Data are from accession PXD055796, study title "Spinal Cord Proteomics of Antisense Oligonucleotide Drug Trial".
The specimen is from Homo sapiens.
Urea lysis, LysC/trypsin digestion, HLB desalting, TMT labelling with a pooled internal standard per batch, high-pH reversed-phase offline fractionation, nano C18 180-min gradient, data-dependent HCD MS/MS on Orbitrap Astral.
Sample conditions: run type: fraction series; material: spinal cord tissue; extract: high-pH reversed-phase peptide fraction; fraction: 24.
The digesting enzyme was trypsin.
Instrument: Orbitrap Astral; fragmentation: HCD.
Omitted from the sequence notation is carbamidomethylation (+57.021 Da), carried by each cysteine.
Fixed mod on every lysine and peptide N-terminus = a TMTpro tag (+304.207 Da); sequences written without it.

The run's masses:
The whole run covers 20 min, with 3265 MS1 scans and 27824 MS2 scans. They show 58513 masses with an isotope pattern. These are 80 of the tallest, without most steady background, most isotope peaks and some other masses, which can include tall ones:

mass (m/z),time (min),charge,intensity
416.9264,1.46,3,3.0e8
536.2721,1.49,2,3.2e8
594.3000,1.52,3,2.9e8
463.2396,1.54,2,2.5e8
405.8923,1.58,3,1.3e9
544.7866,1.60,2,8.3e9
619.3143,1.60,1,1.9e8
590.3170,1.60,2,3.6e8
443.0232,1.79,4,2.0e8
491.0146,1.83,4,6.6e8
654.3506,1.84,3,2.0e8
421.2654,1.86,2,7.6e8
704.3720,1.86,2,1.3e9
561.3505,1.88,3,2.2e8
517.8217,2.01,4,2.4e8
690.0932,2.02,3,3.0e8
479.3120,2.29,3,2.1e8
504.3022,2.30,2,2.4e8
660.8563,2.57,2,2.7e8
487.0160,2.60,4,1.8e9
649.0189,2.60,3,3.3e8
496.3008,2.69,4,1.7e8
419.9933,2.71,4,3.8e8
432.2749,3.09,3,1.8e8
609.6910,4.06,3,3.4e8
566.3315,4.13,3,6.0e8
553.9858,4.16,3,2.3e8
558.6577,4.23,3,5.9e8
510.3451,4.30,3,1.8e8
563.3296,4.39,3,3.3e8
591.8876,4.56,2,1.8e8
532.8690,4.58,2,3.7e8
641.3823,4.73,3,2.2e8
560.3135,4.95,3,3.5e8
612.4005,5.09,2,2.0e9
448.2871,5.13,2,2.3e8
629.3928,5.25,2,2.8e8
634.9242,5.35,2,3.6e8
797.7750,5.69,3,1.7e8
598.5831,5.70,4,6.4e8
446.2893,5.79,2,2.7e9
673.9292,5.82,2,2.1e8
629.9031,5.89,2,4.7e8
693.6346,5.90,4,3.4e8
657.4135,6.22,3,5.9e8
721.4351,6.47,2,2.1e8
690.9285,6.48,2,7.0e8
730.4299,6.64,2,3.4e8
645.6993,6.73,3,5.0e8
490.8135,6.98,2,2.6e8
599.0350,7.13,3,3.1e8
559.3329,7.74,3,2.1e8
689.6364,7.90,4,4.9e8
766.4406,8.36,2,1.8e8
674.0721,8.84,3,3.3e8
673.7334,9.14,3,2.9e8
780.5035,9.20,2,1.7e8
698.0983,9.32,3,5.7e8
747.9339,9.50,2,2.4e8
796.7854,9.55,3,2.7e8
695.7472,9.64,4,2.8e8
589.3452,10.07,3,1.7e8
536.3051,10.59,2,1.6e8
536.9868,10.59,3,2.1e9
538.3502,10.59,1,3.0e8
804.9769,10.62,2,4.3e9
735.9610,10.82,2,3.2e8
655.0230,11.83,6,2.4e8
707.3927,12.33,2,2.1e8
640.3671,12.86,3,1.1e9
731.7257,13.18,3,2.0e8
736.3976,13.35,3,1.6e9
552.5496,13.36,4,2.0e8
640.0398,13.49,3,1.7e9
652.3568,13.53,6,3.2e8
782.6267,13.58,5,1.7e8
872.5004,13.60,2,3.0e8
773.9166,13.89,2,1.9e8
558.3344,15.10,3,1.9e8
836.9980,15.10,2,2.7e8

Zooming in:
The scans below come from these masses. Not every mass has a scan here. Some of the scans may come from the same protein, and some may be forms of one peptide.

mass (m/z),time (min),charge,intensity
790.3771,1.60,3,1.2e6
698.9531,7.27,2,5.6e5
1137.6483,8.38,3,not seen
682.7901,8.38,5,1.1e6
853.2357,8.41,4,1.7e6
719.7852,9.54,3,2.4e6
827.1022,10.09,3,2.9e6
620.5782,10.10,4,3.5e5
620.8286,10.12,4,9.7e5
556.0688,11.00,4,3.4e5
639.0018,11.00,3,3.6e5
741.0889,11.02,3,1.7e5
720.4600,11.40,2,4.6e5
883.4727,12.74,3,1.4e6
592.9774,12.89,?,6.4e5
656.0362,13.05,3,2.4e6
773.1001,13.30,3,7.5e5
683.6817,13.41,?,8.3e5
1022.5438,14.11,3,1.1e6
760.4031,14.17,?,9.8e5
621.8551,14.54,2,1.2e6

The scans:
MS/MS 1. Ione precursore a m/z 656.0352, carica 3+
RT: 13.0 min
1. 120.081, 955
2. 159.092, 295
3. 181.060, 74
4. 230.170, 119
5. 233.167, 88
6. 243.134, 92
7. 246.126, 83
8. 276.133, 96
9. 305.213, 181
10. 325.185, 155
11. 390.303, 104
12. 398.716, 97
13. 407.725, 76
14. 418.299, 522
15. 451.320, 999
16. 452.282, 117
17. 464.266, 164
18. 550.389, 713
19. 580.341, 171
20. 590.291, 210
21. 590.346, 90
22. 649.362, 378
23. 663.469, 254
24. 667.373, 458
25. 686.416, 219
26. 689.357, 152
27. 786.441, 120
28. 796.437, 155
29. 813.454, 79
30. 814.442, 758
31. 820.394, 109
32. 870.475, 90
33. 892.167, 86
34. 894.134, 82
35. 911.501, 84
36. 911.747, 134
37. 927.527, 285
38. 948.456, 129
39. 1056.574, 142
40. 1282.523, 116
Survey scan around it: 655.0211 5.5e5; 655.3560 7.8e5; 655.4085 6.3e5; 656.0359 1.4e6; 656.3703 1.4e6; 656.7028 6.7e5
Sequences that fit:
1) FQSFIESCLVK: firm
From: TRAF2 and NCK-interacting protein kinase (TNIK, Q9UKE5)
Fragment matches:
1. 120.081, 955 = imm(F)
2. 159.092, 295 = unknown
3. 181.060, 74 = unknown
4. 230.170, 119 = unknown
5. 233.167, 88 = unknown
6. 243.134, 92 = internal IE
7. 246.126, 83 = unknown
8. 276.133, 96 = unknown
9. 305.213, 181 = intact tag
10. 325.185, 155 = unknown
11. 390.303, 104 = unknown
12. 398.716, 97 = unknown
13. 407.725, 76 = unknown
14. 418.299, 522 = unknown
15. 451.320, 999 = y1
16. 452.282, 117 = b1
17. 464.266, 164 = unknown
18. 550.389, 713 = y2
19. 580.341, 171 = b2
20. 590.291, 210 = unknown
21. 590.346, 90 = unknown
22. 649.362, 378 = b3-H2O
23. 663.469, 254 = y3
24. 667.373, 458 = b3
25. 686.416, 219 = unknown
26. 689.357, 152 = unknown
27. 786.441, 120 = a4
28. 796.437, 155 = b4-H2O
29. 813.454, 79 = unknown
30. 814.442, 758 = b4
31. 820.394, 109 = unknown
32. 870.475, 90 = unknown
33. 892.167, 86 = unknown
34. 894.134, 82 = unknown
35. 911.501, 84 = unknown
36. 911.747, 134 = unknown
37. 927.527, 285 = b5
38. 948.456, 129 = unknown
39. 1056.574, 142 = b6
40. 1282.523, 116 = unknown
Apparently also in the isolation window: IPGNWFQMVSAQER/3 at m/z 656.34, with y5 590.291, b4 686.416, y6 689.357, y7 820.394, y8 948.456

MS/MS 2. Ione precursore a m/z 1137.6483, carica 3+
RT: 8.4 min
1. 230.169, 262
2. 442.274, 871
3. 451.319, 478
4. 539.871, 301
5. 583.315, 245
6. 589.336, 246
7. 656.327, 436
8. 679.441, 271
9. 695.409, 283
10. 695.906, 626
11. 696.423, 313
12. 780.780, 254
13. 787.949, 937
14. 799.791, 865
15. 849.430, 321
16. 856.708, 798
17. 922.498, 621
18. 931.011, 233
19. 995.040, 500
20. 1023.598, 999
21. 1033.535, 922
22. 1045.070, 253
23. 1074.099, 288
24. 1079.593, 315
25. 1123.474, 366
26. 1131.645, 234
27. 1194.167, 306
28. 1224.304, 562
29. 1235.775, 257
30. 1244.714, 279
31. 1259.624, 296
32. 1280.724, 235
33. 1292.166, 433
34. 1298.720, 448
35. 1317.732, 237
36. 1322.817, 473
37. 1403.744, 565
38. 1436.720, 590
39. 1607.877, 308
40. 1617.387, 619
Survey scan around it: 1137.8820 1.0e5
Sequences that fit:
1) HFNTGPKPNSTAAGVSVIATTALDK at M+1: good
From: Serine/threonine-protein kinase DCLK1 (DCLK1, O15075)
Fragment matches:
1. 230.169, 262 = unknown
2. 442.274, 871 = b1
3. 451.319, 478 = y1
4. 539.871, 301 = unknown
5. 583.315, 245 = unknown
6. 589.336, 246 = b2
7. 656.327, 436 = unknown
8. 679.441, 271 = unknown
9. 695.409, 283 = unknown
10. 695.906, 626 = b7^2+
11. 696.423, 313 = unknown
12. 780.780, 254 = unknown
13. 787.949, 937 = unknown
14. 799.791, 865 = unknown
15. 849.430, 321 = unknown
16. 856.708, 798 = unknown
17. 922.498, 621 = b12-NH3^2+
18. 931.011, 233 = b12^2+
19. 995.040, 500 = b14^2+
20. 1023.598, 999 = y7
21. 1033.535, 922 = unknown
22. 1045.070, 253 = unknown
23. 1074.099, 288 = unknown
24. 1079.593, 315 = unknown
25. 1123.474, 366 = unknown
26. 1131.645, 234 = p-NH3^3+
27. 1194.167, 306 = b18^2+
28. 1224.304, 562 = unknown
29. 1235.775, 257 = unknown
30. 1244.714, 279 = unknown
31. 1259.624, 296 = unknown
32. 1280.724, 235 = unknown
33. 1292.166, 433 = unknown
34. 1298.720, 448 = unknown
35. 1317.732, 237 = unknown
36. 1322.817, 473 = unknown
37. 1403.744, 565 = unknown
38. 1436.720, 590 = unknown
39. 1607.877, 308 = unknown
40. 1617.387, 619 = unknown

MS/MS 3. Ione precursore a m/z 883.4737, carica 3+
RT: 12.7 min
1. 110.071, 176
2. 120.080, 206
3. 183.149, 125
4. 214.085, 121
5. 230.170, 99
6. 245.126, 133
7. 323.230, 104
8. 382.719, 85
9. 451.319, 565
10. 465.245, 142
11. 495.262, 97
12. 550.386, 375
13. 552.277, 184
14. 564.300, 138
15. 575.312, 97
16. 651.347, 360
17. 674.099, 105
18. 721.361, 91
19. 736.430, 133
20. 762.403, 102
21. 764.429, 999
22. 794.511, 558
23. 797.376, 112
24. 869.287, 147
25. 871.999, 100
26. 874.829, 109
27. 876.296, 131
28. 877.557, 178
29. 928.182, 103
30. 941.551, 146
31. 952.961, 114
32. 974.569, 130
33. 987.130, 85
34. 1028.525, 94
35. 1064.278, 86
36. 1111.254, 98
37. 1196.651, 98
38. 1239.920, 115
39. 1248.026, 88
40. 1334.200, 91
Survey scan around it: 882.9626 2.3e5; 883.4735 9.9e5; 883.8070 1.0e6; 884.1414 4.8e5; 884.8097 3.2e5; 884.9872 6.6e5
Sequences that fit:
1) CSVLPLSQNQEFM(ox)PFVK: firm
From: Glycine--tRNA ligase (GARS1, P41250)
Fragment matches:
1. 110.071, 176 = unknown
2. 120.080, 206 = imm(F)
3. 183.149, 125 = unknown
4. 214.085, 121 = unknown
5. 230.170, 99 = unknown
6. 245.126, 133 = internal PF
7. 323.230, 104 = unknown
8. 382.719, 85 = unknown
9. 451.319, 565 = y1
10. 465.245, 142 = b1
11. 495.262, 97 = unknown
12. 550.386, 375 = y2
13. 552.277, 184 = b2
14. 564.300, 138 = unknown
15. 575.312, 97 = unknown
16. 651.347, 360 = b3
17. 674.099, 105 = unknown
18. 721.361, 91 = unknown
19. 736.430, 133 = a4
20. 762.403, 102 = unknown
21. 764.429, 999 = b4
22. 794.511, 558 = y4
23. 797.376, 112 = unknown
24. 869.287, 147 = unknown
25. 871.999, 100 = unknown
26. 874.829, 109 = unknown
27. 876.296, 131 = unknown
28. 877.557, 178 = unknown
29. 928.182, 103 = unknown
30. 941.551, 146 = y5
31. 952.961, 114 = unknown
32. 974.569, 130 = b6
33. 987.130, 85 = unknown
34. 1028.525, 94 = unknown
35. 1064.278, 86 = unknown
36. 1111.254, 98 = unknown
37. 1196.651, 98 = unknown
38. 1239.920, 115 = unknown
39. 1248.026, 88 = unknown
40. 1334.200, 91 = unknown

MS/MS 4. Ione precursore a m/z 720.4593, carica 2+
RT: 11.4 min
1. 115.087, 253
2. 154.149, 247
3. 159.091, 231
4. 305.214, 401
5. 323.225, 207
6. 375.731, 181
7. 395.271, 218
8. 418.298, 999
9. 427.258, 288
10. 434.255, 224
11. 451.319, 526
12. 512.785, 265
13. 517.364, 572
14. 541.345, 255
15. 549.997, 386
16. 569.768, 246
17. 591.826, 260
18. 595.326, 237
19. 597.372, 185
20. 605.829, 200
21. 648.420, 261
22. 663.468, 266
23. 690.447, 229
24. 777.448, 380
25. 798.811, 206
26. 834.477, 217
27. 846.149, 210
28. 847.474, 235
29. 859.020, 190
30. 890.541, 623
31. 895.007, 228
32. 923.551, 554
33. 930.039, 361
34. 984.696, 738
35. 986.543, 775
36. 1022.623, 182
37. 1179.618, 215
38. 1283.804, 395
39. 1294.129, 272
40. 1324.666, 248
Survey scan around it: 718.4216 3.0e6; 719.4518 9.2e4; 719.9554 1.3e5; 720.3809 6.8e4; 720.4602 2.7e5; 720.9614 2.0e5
Sequences that fit:
1) LVMELVK: firm
From: Serine/threonine-protein kinase DCLK1 (DCLK1, O15075) (or a close relative)
Fragment matches:
1. 115.087, 253 = unknown
2. 154.149, 247 = unknown
3. 159.091, 231 = unknown
4. 305.214, 401 = intact tag
5. 323.225, 207 = unknown
6. 375.731, 181 = unknown
7. 395.271, 218 = unknown
8. 418.298, 999 = b1
9. 427.258, 288 = unknown
10. 434.255, 224 = unknown
11. 451.319, 526 = y1
12. 512.785, 265 = unknown
13. 517.364, 572 = b2
14. 541.345, 255 = unknown
15. 549.997, 386 = unknown
16. 569.768, 246 = unknown
17. 591.826, 260 = unknown
18. 595.326, 237 = unknown
19. 597.372, 185 = unknown
20. 605.829, 200 = unknown
21. 648.420, 261 = unknown
22. 663.468, 266 = y3
23. 690.447, 229 = unknown
24. 777.448, 380 = b4
25. 798.811, 206 = unknown
26. 834.477, 217 = unknown
27. 846.149, 210 = unknown
28. 847.474, 235 = unknown
29. 859.020, 190 = unknown
30. 890.541, 623 = b5
31. 895.007, 228 = unknown
32. 923.551, 554 = y5
33. 930.039, 361 = unknown
34. 984.696, 738 = unknown
35. 986.543, 775 = unknown
36. 1022.623, 182 = y6
37. 1179.618, 215 = unknown
38. 1283.804, 395 = unknown
39. 1294.129, 272 = unknown
40. 1324.666, 248 = unknown

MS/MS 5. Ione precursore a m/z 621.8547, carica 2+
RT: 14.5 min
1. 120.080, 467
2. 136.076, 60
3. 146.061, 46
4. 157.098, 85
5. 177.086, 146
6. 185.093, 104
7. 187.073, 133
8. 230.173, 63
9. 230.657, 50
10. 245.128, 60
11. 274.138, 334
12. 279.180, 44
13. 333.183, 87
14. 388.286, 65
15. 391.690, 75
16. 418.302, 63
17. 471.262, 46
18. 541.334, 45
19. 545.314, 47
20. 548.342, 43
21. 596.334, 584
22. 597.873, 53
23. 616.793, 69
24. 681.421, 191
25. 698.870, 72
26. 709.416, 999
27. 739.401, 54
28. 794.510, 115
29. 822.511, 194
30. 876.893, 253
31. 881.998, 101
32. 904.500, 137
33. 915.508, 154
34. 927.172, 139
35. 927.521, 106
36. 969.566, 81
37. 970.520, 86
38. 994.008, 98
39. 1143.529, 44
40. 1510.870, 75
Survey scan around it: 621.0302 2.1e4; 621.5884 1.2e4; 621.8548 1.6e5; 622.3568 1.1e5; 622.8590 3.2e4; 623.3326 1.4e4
Sequences that fit:
1) SGFLIFPSA: firm
From: Complement C1q subcomponent subunit A (C1QA, P02745)
Fragment matches:
1. 120.080, 467 = imm(F)
2. 136.076, 60 = unknown
3. 146.061, 46 = unknown
4. 157.098, 85 = internal PS-CO
5. 177.086, 146 = y2
6. 185.093, 104 = internal PS
7. 187.073, 133 = unknown
8. 230.173, 63 = unknown
9. 230.657, 50 = unknown
10. 245.128, 60 = internal FP
11. 274.138, 334 = y3
12. 279.180, 44 = unknown
13. 333.183, 87 = unknown
14. 388.286, 65 = unknown
15. 391.690, 75 = unknown
16. 418.302, 63 = unknown
17. 471.262, 46 = unknown
18. 541.334, 45 = unknown
19. 545.314, 47 = unknown
20. 548.342, 43 = unknown
21. 596.334, 584 = b3
22. 597.873, 53 = unknown
23. 616.793, 69 = unknown
24. 681.421, 191 = a4
25. 698.870, 72 = unknown
26. 709.416, 999 = b4
27. 739.401, 54 = unknown
28. 794.510, 115 = unknown
29. 822.511, 194 = unknown
30. 876.893, 253 = unknown
31. 881.998, 101 = unknown
32. 904.500, 137 = unknown
33. 915.508, 154 = unknown
34. 927.172, 139 = unknown
35. 927.521, 106 = unknown
36. 969.566, 81 = b6
37. 970.520, 86 = unknown
38. 994.008, 98 = unknown
39. 1143.529, 44 = unknown
40. 1510.870, 75 = unknown

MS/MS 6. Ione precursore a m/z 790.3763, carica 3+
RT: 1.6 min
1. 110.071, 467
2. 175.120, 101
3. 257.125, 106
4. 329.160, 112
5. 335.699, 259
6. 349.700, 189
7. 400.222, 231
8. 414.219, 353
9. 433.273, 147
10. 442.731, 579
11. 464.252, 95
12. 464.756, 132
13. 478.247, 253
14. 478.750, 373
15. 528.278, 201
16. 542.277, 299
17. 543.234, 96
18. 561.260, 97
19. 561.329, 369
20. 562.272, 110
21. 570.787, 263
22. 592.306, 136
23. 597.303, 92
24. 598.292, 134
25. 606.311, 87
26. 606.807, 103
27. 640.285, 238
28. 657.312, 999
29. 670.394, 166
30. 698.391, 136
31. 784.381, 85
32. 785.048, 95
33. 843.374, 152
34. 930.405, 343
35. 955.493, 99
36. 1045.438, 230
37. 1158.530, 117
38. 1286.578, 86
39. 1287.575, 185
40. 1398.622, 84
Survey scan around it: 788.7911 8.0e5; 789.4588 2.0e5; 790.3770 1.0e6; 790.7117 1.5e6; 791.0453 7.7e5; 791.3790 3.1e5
Sequences that fit:
1) QQHEGAQGALDSGEPPQCR: firm
From: Lymphocyte-specific protein 1 (LSP1, P33241)
Fragment matches:
1. 110.071, 467 = imm(H)
2. 175.120, 101 = y1
3. 257.125, 106 = internal GAQ
4. 329.160, 112 = y5^2+
5. 335.699, 259 = unknown
6. 349.700, 189 = b3^2+
7. 400.222, 231 = unknown
8. 414.219, 353 = b4^2+
9. 433.273, 147 = b1
10. 442.731, 579 = b5^2+
11. 464.252, 95 = unknown
12. 464.756, 132 = unknown
13. 478.247, 253 = b6^2+
14. 478.750, 373 = unknown
15. 528.278, 201 = unknown
16. 542.277, 299 = b7^2+
17. 543.234, 96 = y4-NH3
18. 561.260, 97 = unknown
19. 561.329, 369 = b2
20. 562.272, 110 = b8-NH3^2+
21. 570.787, 263 = b8^2+
22. 592.306, 136 = unknown
23. 597.303, 92 = b9-H2O^2+
24. 598.292, 134 = unknown
25. 606.311, 87 = b9^2+
26. 606.807, 103 = b9^2+ isotope
27. 640.285, 238 = y5-NH3
28. 657.312, 999 = y5
29. 670.394, 166 = a3
30. 698.391, 136 = b3
31. 784.381, 85 = p-H2O^3+
32. 785.048, 95 = unknown
33. 843.374, 152 = y7
34. 930.405, 343 = y8
35. 955.493, 99 = b6
36. 1045.438, 230 = y9
37. 1158.530, 117 = y10
38. 1286.578, 86 = y12
39. 1287.575, 185 = unknown
40. 1398.622, 84 = unknown

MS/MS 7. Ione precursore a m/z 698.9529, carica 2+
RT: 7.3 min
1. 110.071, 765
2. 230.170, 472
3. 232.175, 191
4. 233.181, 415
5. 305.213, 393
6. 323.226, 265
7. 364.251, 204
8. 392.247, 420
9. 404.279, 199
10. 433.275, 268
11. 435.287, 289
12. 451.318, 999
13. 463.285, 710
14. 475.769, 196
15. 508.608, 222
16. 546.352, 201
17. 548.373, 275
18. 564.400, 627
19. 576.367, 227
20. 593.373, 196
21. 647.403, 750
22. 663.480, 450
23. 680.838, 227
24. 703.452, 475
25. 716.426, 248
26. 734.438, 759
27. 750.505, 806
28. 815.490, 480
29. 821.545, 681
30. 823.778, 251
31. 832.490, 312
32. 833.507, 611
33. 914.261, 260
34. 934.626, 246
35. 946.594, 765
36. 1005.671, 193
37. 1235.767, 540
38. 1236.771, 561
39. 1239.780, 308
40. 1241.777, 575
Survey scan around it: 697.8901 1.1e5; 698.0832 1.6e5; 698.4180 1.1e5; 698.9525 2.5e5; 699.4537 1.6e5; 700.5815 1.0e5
Sequences that fit:
1) SALASVIK: firm
From: Intraflagellar transport protein 81 homolog (IFT81, Q8WYA0)
Fragment matches:
1. 110.071, 765 = unknown
2. 230.170, 472 = unknown
3. 232.175, 191 = unknown
4. 233.181, 415 = unknown
5. 305.213, 393 = intact tag
6. 323.226, 265 = unknown
7. 364.251, 204 = a1
8. 392.247, 420 = b1
9. 404.279, 199 = unknown
10. 433.275, 268 = unknown
11. 435.287, 289 = a2
12. 451.318, 999 = y1
13. 463.285, 710 = b2
14. 475.769, 196 = unknown
15. 508.608, 222 = unknown
16. 546.352, 201 = unknown
17. 548.373, 275 = a3
18. 564.400, 627 = y2
19. 576.367, 227 = b3
20. 593.373, 196 = unknown
21. 647.403, 750 = b4
22. 663.480, 450 = y3
23. 680.838, 227 = unknown
24. 703.452, 475 = unknown
25. 716.426, 248 = b5-H2O
26. 734.438, 759 = b5
27. 750.505, 806 = y4
28. 815.490, 480 = b6-H2O
29. 821.545, 681 = y5
30. 823.778, 251 = unknown
31. 832.490, 312 = unknown
32. 833.507, 611 = b6
33. 914.261, 260 = unknown
34. 934.626, 246 = y6
35. 946.594, 765 = b7
36. 1005.671, 193 = y7
37. 1235.767, 540 = unknown
38. 1236.771, 561 = unknown
39. 1239.780, 308 = unknown
40. 1241.777, 575 = unknown

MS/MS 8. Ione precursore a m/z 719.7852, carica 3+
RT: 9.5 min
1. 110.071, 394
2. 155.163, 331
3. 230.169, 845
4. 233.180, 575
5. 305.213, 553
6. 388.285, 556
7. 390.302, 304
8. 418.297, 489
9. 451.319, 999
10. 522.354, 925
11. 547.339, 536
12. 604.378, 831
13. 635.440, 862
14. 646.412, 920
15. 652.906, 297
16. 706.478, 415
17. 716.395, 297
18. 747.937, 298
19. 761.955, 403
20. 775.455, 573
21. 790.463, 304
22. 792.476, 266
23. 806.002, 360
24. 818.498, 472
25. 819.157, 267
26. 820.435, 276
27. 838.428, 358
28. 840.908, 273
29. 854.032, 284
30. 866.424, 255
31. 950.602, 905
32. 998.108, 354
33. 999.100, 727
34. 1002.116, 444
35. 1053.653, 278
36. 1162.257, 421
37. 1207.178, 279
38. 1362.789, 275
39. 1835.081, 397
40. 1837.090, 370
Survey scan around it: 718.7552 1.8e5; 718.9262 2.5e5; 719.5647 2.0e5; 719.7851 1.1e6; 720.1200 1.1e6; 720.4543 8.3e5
Sequences that fit:
1) IEVEKPFAIAK: firm
From: Peptidyl-prolyl cis-trans isomerase B (PPIB, P23284)
Fragment matches:
1. 110.071, 394 = unknown
2. 155.163, 331 = unknown
3. 230.169, 845 = unknown
4. 233.180, 575 = unknown
5. 305.213, 553 = intact tag
6. 388.285, 556 = unknown
7. 390.302, 304 = a1
8. 418.297, 489 = b1
9. 451.319, 999 = y1
10. 522.354, 925 = y2
11. 547.339, 536 = b2
12. 604.378, 831 = b5^2+
13. 635.440, 862 = y3
14. 646.412, 920 = b3
15. 652.906, 297 = b6^2+
16. 706.478, 415 = y4
17. 716.395, 297 = unknown
18. 747.937, 298 = unknown
19. 761.955, 403 = b8^2+
20. 775.455, 573 = b4
21. 790.463, 304 = internal EVEK
22. 792.476, 266 = unknown
23. 806.002, 360 = y9^2+
24. 818.498, 472 = b9^2+
25. 819.157, 267 = unknown
26. 820.435, 276 = unknown
27. 838.428, 358 = unknown
28. 840.908, 273 = unknown
29. 854.032, 284 = b10^2+
30. 866.424, 255 = unknown
31. 950.602, 905 = y6
32. 998.108, 354 = unknown
33. 999.100, 727 = unknown
34. 1002.116, 444 = unknown
35. 1053.653, 278 = unknown
36. 1162.257, 421 = unknown
37. 1207.178, 279 = unknown
38. 1362.789, 275 = unknown
39. 1835.081, 397 = unknown
40. 1837.090, 370 = unknown

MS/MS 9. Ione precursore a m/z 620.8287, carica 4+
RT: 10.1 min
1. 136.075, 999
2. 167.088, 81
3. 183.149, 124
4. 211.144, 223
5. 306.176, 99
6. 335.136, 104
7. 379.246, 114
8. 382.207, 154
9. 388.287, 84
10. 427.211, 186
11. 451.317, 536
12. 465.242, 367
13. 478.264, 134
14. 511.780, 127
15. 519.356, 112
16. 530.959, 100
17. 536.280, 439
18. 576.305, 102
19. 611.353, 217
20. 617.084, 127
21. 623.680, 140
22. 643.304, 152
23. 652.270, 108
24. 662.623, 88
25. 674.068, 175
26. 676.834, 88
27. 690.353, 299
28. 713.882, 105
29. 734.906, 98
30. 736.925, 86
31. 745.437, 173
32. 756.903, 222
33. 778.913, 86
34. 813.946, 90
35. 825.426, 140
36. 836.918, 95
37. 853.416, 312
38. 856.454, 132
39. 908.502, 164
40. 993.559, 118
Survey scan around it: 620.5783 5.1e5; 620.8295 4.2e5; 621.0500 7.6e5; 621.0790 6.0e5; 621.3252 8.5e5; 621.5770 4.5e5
Sequences that fit:
1) CAPGYYGNPLLIGSTCK at M+1: good
From: Laminin subunit alpha-4 (LAMA4, Q16363)
Fragment matches:
1. 136.075, 999 = imm(Y)
2. 167.088, 81 = unknown
3. 183.149, 124 = internal PL-CO
4. 211.144, 223 = internal PL
5. 306.176, 99 = y2^2+
6. 335.136, 104 = internal YGN
7. 379.246, 114 = unknown
8. 382.207, 154 = internal GNPL
9. 388.287, 84 = unknown
10. 427.211, 186 = unknown
11. 451.317, 536 = y1
12. 465.242, 367 = b1
13. 478.264, 134 = unknown
14. 511.780, 127 = unknown
15. 519.356, 112 = unknown
16. 530.959, 100 = unknown
17. 536.280, 439 = b2
18. 576.305, 102 = unknown
19. 611.353, 217 = y2
20. 617.084, 127 = unknown
21. 623.680, 140 = unknown
22. 643.304, 152 = unknown
23. 652.270, 108 = internal PGYYGN
24. 662.623, 88 = unknown
25. 674.068, 175 = unknown
26. 676.834, 88 = unknown
27. 690.353, 299 = b4
28. 713.882, 105 = unknown
29. 734.906, 98 = unknown
30. 736.925, 86 = unknown
31. 745.437, 173 = unknown
32. 756.903, 222 = unknown
33. 778.913, 86 = unknown
34. 813.946, 90 = y12^2+
35. 825.426, 140 = a5
36. 836.918, 95 = unknown
37. 853.416, 312 = b5
38. 856.454, 132 = y5
39. 908.502, 164 = unknown
40. 993.559, 118 = unknown

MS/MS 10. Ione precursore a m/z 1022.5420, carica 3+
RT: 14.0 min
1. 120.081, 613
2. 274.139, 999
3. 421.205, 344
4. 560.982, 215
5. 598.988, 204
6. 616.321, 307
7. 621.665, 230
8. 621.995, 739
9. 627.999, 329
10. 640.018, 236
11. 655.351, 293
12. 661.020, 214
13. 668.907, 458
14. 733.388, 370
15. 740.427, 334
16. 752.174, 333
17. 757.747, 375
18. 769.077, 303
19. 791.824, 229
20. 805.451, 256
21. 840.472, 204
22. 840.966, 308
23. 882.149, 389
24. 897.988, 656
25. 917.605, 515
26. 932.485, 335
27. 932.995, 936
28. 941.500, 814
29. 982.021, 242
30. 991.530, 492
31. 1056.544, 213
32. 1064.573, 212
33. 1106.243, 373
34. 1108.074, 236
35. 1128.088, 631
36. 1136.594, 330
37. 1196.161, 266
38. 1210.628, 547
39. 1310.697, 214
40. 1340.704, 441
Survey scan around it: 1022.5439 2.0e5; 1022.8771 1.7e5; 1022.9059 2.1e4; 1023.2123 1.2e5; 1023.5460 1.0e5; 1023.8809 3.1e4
Sequences that fit:
1) KGHIYQGSEADSVFSGFLIFPSA: good
From: Complement C1q subcomponent subunit A (C1QA, P02745)
Fragment matches:
1. 120.081, 613 = imm(F)
2. 274.139, 999 = y3
3. 421.205, 344 = y4
4. 560.982, 215 = unknown
5. 598.988, 204 = unknown
6. 616.321, 307 = unknown
7. 621.665, 230 = unknown
8. 621.995, 739 = unknown
9. 627.999, 329 = unknown
10. 640.018, 236 = unknown
11. 655.351, 293 = unknown
12. 661.020, 214 = unknown
13. 668.907, 458 = unknown
14. 733.388, 370 = unknown
15. 740.427, 334 = b8^2+
16. 752.174, 333 = unknown
17. 757.747, 375 = unknown
18. 769.077, 303 = unknown
19. 791.824, 229 = unknown
20. 805.451, 256 = unknown
21. 840.472, 204 = b10^2+
22. 840.966, 308 = unknown
23. 882.149, 389 = unknown
24. 897.988, 656 = b11^2+
25. 917.605, 515 = unknown
26. 932.485, 335 = b12-H2O^2+
27. 932.995, 936 = b12-NH3^2+
28. 941.500, 814 = b12^2+
29. 982.021, 242 = b13-H2O^2+
30. 991.530, 492 = unknown
31. 1056.544, 213 = unknown
32. 1064.573, 212 = b14^2+
33. 1106.243, 373 = unknown
34. 1108.074, 236 = b15^2+
35. 1128.088, 631 = b16-NH3^2+
36. 1136.594, 330 = b16^2+
37. 1196.161, 266 = unknown
38. 1210.628, 547 = unknown
39. 1310.697, 214 = unknown
40. 1340.704, 441 = unknown

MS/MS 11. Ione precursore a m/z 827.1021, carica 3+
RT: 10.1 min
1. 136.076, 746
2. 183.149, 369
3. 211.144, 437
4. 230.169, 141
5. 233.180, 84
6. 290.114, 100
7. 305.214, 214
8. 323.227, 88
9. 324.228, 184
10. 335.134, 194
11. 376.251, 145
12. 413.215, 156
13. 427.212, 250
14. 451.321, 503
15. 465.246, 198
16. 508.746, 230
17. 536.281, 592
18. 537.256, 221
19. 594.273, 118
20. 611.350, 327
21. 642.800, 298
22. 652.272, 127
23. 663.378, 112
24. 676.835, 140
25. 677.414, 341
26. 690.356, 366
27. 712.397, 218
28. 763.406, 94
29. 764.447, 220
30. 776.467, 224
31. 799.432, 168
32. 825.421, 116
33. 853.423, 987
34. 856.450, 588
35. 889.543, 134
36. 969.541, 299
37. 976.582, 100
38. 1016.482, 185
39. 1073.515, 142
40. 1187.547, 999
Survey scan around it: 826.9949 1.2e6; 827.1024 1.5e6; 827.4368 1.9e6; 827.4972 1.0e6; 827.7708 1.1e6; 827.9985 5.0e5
Sequences that fit:
1) CAPGYYGNPLLIGSTCK: firm
From: Laminin subunit alpha-4 (LAMA4, Q16363)
Fragment matches:
1. 136.076, 746 = imm(Y)
2. 183.149, 369 = internal PL-CO
3. 211.144, 437 = internal PL
4. 230.169, 141 = unknown
5. 233.180, 84 = unknown
6. 290.114, 100 = unknown
7. 305.214, 214 = intact tag
8. 323.227, 88 = unknown
9. 324.228, 184 = internal PLL
10. 335.134, 194 = internal YGN
11. 376.251, 145 = unknown
12. 413.215, 156 = unknown
13. 427.212, 250 = unknown
14. 451.321, 503 = y1
15. 465.246, 198 = b1
16. 508.746, 230 = unknown
17. 536.281, 592 = b2
18. 537.256, 221 = unknown
19. 594.273, 118 = unknown
20. 611.350, 327 = y2
21. 642.800, 298 = unknown
22. 652.272, 127 = internal PGYYGN
23. 663.378, 112 = unknown
24. 676.835, 140 = unknown
25. 677.414, 341 = unknown
26. 690.356, 366 = b4
27. 712.397, 218 = y3
28. 763.406, 94 = unknown
29. 764.447, 220 = unknown
30. 776.467, 224 = unknown
31. 799.432, 168 = y4
32. 825.421, 116 = a5
33. 853.423, 987 = b5
34. 856.450, 588 = y5
35. 889.543, 134 = unknown
36. 969.541, 299 = y6
37. 976.582, 100 = unknown
38. 1016.482, 185 = b6
39. 1073.515, 142 = b7
40. 1187.547, 999 = b8

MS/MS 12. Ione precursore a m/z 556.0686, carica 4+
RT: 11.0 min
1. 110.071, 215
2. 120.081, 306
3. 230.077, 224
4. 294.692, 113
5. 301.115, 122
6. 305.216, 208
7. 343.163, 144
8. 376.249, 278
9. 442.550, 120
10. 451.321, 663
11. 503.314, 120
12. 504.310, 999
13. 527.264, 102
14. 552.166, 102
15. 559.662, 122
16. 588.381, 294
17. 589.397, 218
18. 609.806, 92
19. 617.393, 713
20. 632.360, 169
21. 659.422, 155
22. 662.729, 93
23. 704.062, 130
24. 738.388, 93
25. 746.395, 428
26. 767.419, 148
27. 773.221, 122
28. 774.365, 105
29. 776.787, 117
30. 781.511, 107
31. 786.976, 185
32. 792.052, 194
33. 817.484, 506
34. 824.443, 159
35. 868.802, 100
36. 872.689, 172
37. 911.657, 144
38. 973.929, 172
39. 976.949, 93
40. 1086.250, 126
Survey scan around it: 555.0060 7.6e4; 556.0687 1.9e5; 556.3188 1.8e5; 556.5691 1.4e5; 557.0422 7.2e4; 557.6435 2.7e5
Sequences that fit:
1) AQIINDAFNLASAHK: firm
From: Aminopeptidase N (ANPEP, P15144)
Fragment matches:
1. 110.071, 215 = imm(H)
2. 120.081, 306 = imm(F)
3. 230.077, 224 = internal ND
4. 294.692, 113 = y2^2+
5. 301.115, 122 = internal NDA
6. 305.216, 208 = intact tag
7. 343.163, 144 = internal IND
8. 376.249, 278 = b1
9. 442.550, 120 = unknown
10. 451.321, 663 = y1
11. 503.314, 120 = unknown
12. 504.310, 999 = b2
13. 527.264, 102 = unknown
14. 552.166, 102 = unknown
15. 559.662, 122 = unknown
16. 588.381, 294 = y2
17. 589.397, 218 = a3
18. 609.806, 92 = unknown
19. 617.393, 713 = b3
20. 632.360, 169 = unknown
21. 659.422, 155 = y3
22. 662.729, 93 = unknown
23. 704.062, 130 = unknown
24. 738.388, 93 = unknown
25. 746.395, 428 = y11^2+
26. 767.419, 148 = unknown
27. 773.221, 122 = unknown
28. 774.365, 105 = unknown
29. 776.787, 117 = unknown
30. 781.511, 107 = unknown
31. 786.976, 185 = unknown
32. 792.052, 194 = unknown
33. 817.484, 506 = y5
34. 824.443, 159 = unknown
35. 868.802, 100 = unknown
36. 872.689, 172 = unknown
37. 911.657, 144 = unknown
38. 973.929, 172 = unknown
39. 976.949, 93 = unknown
40. 1086.250, 126 = unknown

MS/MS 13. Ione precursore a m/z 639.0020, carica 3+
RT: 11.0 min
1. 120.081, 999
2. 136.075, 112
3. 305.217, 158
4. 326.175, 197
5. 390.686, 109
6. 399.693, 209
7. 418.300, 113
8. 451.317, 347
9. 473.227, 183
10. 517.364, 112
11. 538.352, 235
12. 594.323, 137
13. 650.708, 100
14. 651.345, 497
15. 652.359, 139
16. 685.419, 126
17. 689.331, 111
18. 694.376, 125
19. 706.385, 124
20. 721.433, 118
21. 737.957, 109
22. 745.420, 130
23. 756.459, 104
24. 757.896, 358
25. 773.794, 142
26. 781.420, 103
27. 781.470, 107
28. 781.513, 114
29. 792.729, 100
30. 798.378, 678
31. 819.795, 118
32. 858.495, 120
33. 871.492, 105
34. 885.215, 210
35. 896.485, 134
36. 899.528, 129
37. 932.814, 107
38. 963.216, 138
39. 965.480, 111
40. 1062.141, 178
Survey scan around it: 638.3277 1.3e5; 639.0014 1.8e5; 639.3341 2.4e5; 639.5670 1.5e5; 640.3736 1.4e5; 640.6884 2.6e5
Sequences that fit:
1) SAMGM(ox)FVDAFSK: firm
From: Exocyst complex component 8 (EXOC8, Q8IYI6)
Fragment matches:
1. 120.081, 999 = imm(F)
2. 136.075, 112 = unknown
3. 305.217, 158 = unknown
4. 326.175, 197 = unknown
5. 390.686, 109 = unknown
6. 399.693, 209 = unknown
7. 418.300, 113 = unknown
8. 451.317, 347 = y1
9. 473.227, 183 = unknown
10. 517.364, 112 = unknown
11. 538.352, 235 = y2
12. 594.323, 137 = b3
13. 650.708, 100 = unknown
14. 651.345, 497 = b4
15. 652.359, 139 = unknown
16. 685.419, 126 = y3
17. 689.331, 111 = unknown
18. 694.376, 125 = unknown
19. 706.385, 124 = unknown
20. 721.433, 118 = unknown
21. 737.957, 109 = unknown
22. 745.420, 130 = unknown
23. 756.459, 104 = y4
24. 757.896, 358 = unknown
25. 773.794, 142 = unknown
26. 781.420, 103 = unknown
27. 781.470, 107 = unknown
28. 781.513, 114 = unknown
29. 792.729, 100 = unknown
30. 798.378, 678 = b5
31. 819.795, 118 = unknown
32. 858.495, 120 = unknown
33. 871.492, 105 = y5
34. 885.215, 210 = unknown
35. 896.485, 134 = unknown
36. 899.528, 129 = unknown
37. 932.814, 107 = unknown
38. 963.216, 138 = unknown
39. 965.480, 111 = unknown
40. 1062.141, 178 = unknown

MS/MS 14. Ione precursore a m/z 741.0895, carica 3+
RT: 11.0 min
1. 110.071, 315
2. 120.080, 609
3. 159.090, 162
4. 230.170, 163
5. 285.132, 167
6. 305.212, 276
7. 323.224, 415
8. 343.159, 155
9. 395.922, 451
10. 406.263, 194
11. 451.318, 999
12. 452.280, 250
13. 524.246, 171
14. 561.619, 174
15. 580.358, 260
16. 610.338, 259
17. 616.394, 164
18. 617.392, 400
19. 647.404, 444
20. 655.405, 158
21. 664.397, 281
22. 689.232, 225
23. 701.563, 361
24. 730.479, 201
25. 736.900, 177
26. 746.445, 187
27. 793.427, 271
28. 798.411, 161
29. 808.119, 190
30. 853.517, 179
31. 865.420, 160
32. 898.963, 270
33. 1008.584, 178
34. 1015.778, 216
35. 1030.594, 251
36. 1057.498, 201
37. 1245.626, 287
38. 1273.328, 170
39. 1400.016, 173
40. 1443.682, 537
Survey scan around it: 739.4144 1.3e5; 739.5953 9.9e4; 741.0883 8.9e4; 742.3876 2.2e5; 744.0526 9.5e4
Sequences that fit:
1) AQIINDAFNLASAHK: good
From: Aminopeptidase N (ANPEP, P15144)
Fragment matches:
1. 110.071, 315 = imm(H)
2. 120.080, 609 = imm(F)
3. 159.090, 162 = unknown
4. 230.170, 163 = unknown
5. 285.132, 167 = unknown
6. 305.212, 276 = intact tag
7. 323.224, 415 = unknown
8. 343.159, 155 = internal IND
9. 395.922, 451 = unknown
10. 406.263, 194 = unknown
11. 451.318, 999 = y1
12. 452.280, 250 = unknown
13. 524.246, 171 = unknown
14. 561.619, 174 = unknown
15. 580.358, 260 = unknown
16. 610.338, 259 = unknown
17. 616.394, 164 = unknown
18. 617.392, 400 = b3
19. 647.404, 444 = unknown
20. 655.405, 158 = unknown
21. 664.397, 281 = unknown
22. 689.232, 225 = unknown
23. 701.563, 361 = unknown
24. 730.479, 201 = b4
25. 736.900, 177 = unknown
26. 746.445, 187 = y4
27. 793.427, 271 = unknown
28. 798.411, 161 = unknown
29. 808.119, 190 = unknown
30. 853.517, 179 = unknown
31. 865.420, 160 = unknown
32. 898.963, 270 = unknown
33. 1008.584, 178 = unknown
34. 1015.778, 216 = unknown
35. 1030.594, 251 = unknown
36. 1057.498, 201 = unknown
37. 1245.626, 287 = unknown
38. 1273.328, 170 = unknown
39. 1400.016, 173 = unknown
40. 1443.682, 537 = unknown

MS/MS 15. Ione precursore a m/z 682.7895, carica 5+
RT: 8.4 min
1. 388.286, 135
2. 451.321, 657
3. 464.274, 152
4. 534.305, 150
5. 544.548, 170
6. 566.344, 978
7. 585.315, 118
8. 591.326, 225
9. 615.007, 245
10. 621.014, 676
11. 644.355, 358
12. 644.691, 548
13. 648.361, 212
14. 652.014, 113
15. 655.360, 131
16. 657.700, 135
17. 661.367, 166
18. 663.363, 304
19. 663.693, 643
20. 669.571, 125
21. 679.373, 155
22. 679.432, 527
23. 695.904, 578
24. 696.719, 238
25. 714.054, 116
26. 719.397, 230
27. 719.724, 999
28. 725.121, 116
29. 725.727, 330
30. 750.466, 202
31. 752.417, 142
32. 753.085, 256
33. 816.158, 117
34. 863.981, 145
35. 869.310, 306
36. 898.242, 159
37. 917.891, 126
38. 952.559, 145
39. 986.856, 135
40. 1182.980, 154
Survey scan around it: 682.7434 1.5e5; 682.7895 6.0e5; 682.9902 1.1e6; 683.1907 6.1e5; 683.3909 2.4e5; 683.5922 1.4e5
Sequences that fit:
1) HFNTGPKPNSTAAGVSVIATTALDK: good
From: Serine/threonine-protein kinase DCLK1 (DCLK1, O15075)
Fragment matches:
1. 388.286, 135 = unknown
2. 451.321, 657 = y1
3. 464.274, 152 = b7^3+
4. 534.305, 150 = unknown
5. 544.548, 170 = unknown
6. 566.344, 978 = y2
7. 585.315, 118 = unknown
8. 591.326, 225 = unknown
9. 615.007, 245 = unknown
10. 621.014, 676 = b12^3+
11. 644.355, 358 = unknown
12. 644.691, 548 = b13^3+
13. 648.361, 212 = unknown
14. 652.014, 113 = unknown
15. 655.360, 131 = unknown
16. 657.700, 135 = unknown
17. 661.367, 166 = unknown
18. 663.363, 304 = unknown
19. 663.693, 643 = b14^3+
20. 669.571, 125 = unknown
21. 679.373, 155 = p-NH3^5+
22. 679.432, 527 = y3
23. 695.904, 578 = b7^2+
24. 696.719, 238 = b15^3+
25. 714.054, 116 = unknown
26. 719.397, 230 = unknown
27. 719.724, 999 = unknown
28. 725.121, 116 = unknown
29. 725.727, 330 = b16^3+
30. 750.466, 202 = y4
31. 752.417, 142 = unknown
32. 753.085, 256 = unknown
33. 816.158, 117 = unknown
34. 863.981, 145 = unknown
35. 869.310, 306 = unknown
36. 898.242, 159 = unknown
37. 917.891, 126 = unknown
38. 952.559, 145 = y6
39. 986.856, 135 = unknown
40. 1182.980, 154 = unknown

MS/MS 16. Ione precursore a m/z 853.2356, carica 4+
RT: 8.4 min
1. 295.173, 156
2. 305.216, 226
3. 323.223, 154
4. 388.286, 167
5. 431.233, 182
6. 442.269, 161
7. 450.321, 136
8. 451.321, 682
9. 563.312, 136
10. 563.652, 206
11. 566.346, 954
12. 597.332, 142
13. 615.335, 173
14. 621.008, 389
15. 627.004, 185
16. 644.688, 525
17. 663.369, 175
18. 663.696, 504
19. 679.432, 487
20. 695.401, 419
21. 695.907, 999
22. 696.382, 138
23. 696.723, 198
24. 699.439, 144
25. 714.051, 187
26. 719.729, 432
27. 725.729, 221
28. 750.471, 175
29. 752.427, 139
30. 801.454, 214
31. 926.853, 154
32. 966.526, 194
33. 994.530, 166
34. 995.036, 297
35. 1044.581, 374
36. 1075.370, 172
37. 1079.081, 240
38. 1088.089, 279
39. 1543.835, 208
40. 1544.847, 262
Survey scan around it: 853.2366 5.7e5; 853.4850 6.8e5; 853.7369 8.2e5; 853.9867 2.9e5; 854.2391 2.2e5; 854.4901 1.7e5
Same neutral mass as scan 15, in a different charge state and at about the same time. Shared peaks include scan 15's b13^3+, b14^3+, b15^3+, b16^3+, y1, y2, y3 and y4.
Sequences that fit:
1) HFNTGPKPNSTAAGVSVIATTALDK: firm
From: Serine/threonine-protein kinase DCLK1 (DCLK1, O15075)
Fragment matches:
1. 295.173, 156 = b2^2+
2. 305.216, 226 = intact tag
3. 323.223, 154 = unknown
4. 388.286, 167 = unknown
5. 431.233, 182 = b5^2+
6. 442.269, 161 = b1
7. 450.321, 136 = unknown
8. 451.321, 682 = y1
9. 563.312, 136 = unknown
10. 563.652, 206 = b10^3+
11. 566.346, 954 = y2
12. 597.332, 142 = b11^3+
13. 615.335, 173 = unknown
14. 621.008, 389 = b12^3+
15. 627.004, 185 = unknown
16. 644.688, 525 = b13^3+
17. 663.369, 175 = unknown
18. 663.696, 504 = b14^3+
19. 679.432, 487 = y3
20. 695.401, 419 = unknown
21. 695.907, 999 = b7^2+
22. 696.382, 138 = unknown
23. 696.723, 198 = b15^3+
24. 699.439, 144 = unknown
25. 714.051, 187 = unknown
26. 719.729, 432 = unknown
27. 725.729, 221 = b16^3+
28. 750.471, 175 = y4
29. 752.427, 139 = unknown
30. 801.454, 214 = b9^2+
31. 926.853, 154 = unknown
32. 966.526, 194 = b13^2+
33. 994.530, 166 = unknown
34. 995.036, 297 = b14^2+
35. 1044.581, 374 = b15^2+
36. 1075.370, 172 = unknown
37. 1079.081, 240 = b16-H2O^2+
38. 1088.089, 279 = b16^2+
39. 1543.835, 208 = unknown
40. 1544.847, 262 = unknown

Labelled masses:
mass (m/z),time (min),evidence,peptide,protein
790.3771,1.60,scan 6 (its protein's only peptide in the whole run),QQHEGAQGALDSGEPPQCR,LSP1 (rests on one peptide)
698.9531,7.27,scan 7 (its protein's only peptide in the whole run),SALASVIK,IFT81 (rests on one peptide)
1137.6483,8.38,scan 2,HFNTGPKPNSTAAGVSVIATTALDK at M+1,DCLK1
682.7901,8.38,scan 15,HFNTGPKPNSTAAGVSVIATTALDK,DCLK1
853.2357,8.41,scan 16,HFNTGPKPNSTAAGVSVIATTALDK,DCLK1
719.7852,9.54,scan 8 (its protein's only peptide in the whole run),IEVEKPFAIAK,PPIB (rests on one peptide)
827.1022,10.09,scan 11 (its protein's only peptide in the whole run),CAPGYYGNPLLIGSTCK,LAMA4 (rests on one peptide)
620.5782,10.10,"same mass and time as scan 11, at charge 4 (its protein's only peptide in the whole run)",CAPGYYGNPLLIGSTCK,LAMA4 (rests on one peptide)
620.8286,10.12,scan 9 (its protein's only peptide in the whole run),CAPGYYGNPLLIGSTCK at M+1,LAMA4 (rests on one peptide)
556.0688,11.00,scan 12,AQIINDAFNLASAHK,ANPEP
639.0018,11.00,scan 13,SAMGM(ox)FVDAFSK,EXOC8
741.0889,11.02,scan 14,AQIINDAFNLASAHK,ANPEP
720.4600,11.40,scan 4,LVMELVK,DCLK1 (or a close relative)
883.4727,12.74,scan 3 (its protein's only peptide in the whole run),CSVLPLSQNQEFM(ox)PFVK,GARS1 (rests on one peptide)
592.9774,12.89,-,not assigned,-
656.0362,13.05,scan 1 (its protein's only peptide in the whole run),FQSFIESCLVK,TNIK (rests on one peptide)
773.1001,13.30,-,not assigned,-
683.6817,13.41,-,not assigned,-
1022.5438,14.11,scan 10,KGHIYQGSEADSVFSGFLIFPSA,C1QA
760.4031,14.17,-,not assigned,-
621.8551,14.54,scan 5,SGFLIFPSA,C1QA

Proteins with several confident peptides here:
- Scans 2, 4, 15 and 16: 2 peptides of Serine/threonine-protein kinase DCLK1 (DCLK1, O15075). These scans cover residues 463-469 and 668-692 of its 740 residues. 1 of the peptides could also come from a close relative.
- Scans 5 and 10: 2 peptides of Complement C1q subcomponent subunit A (C1QA, P02745). These scans cover residues 223-245 of its 245 residues.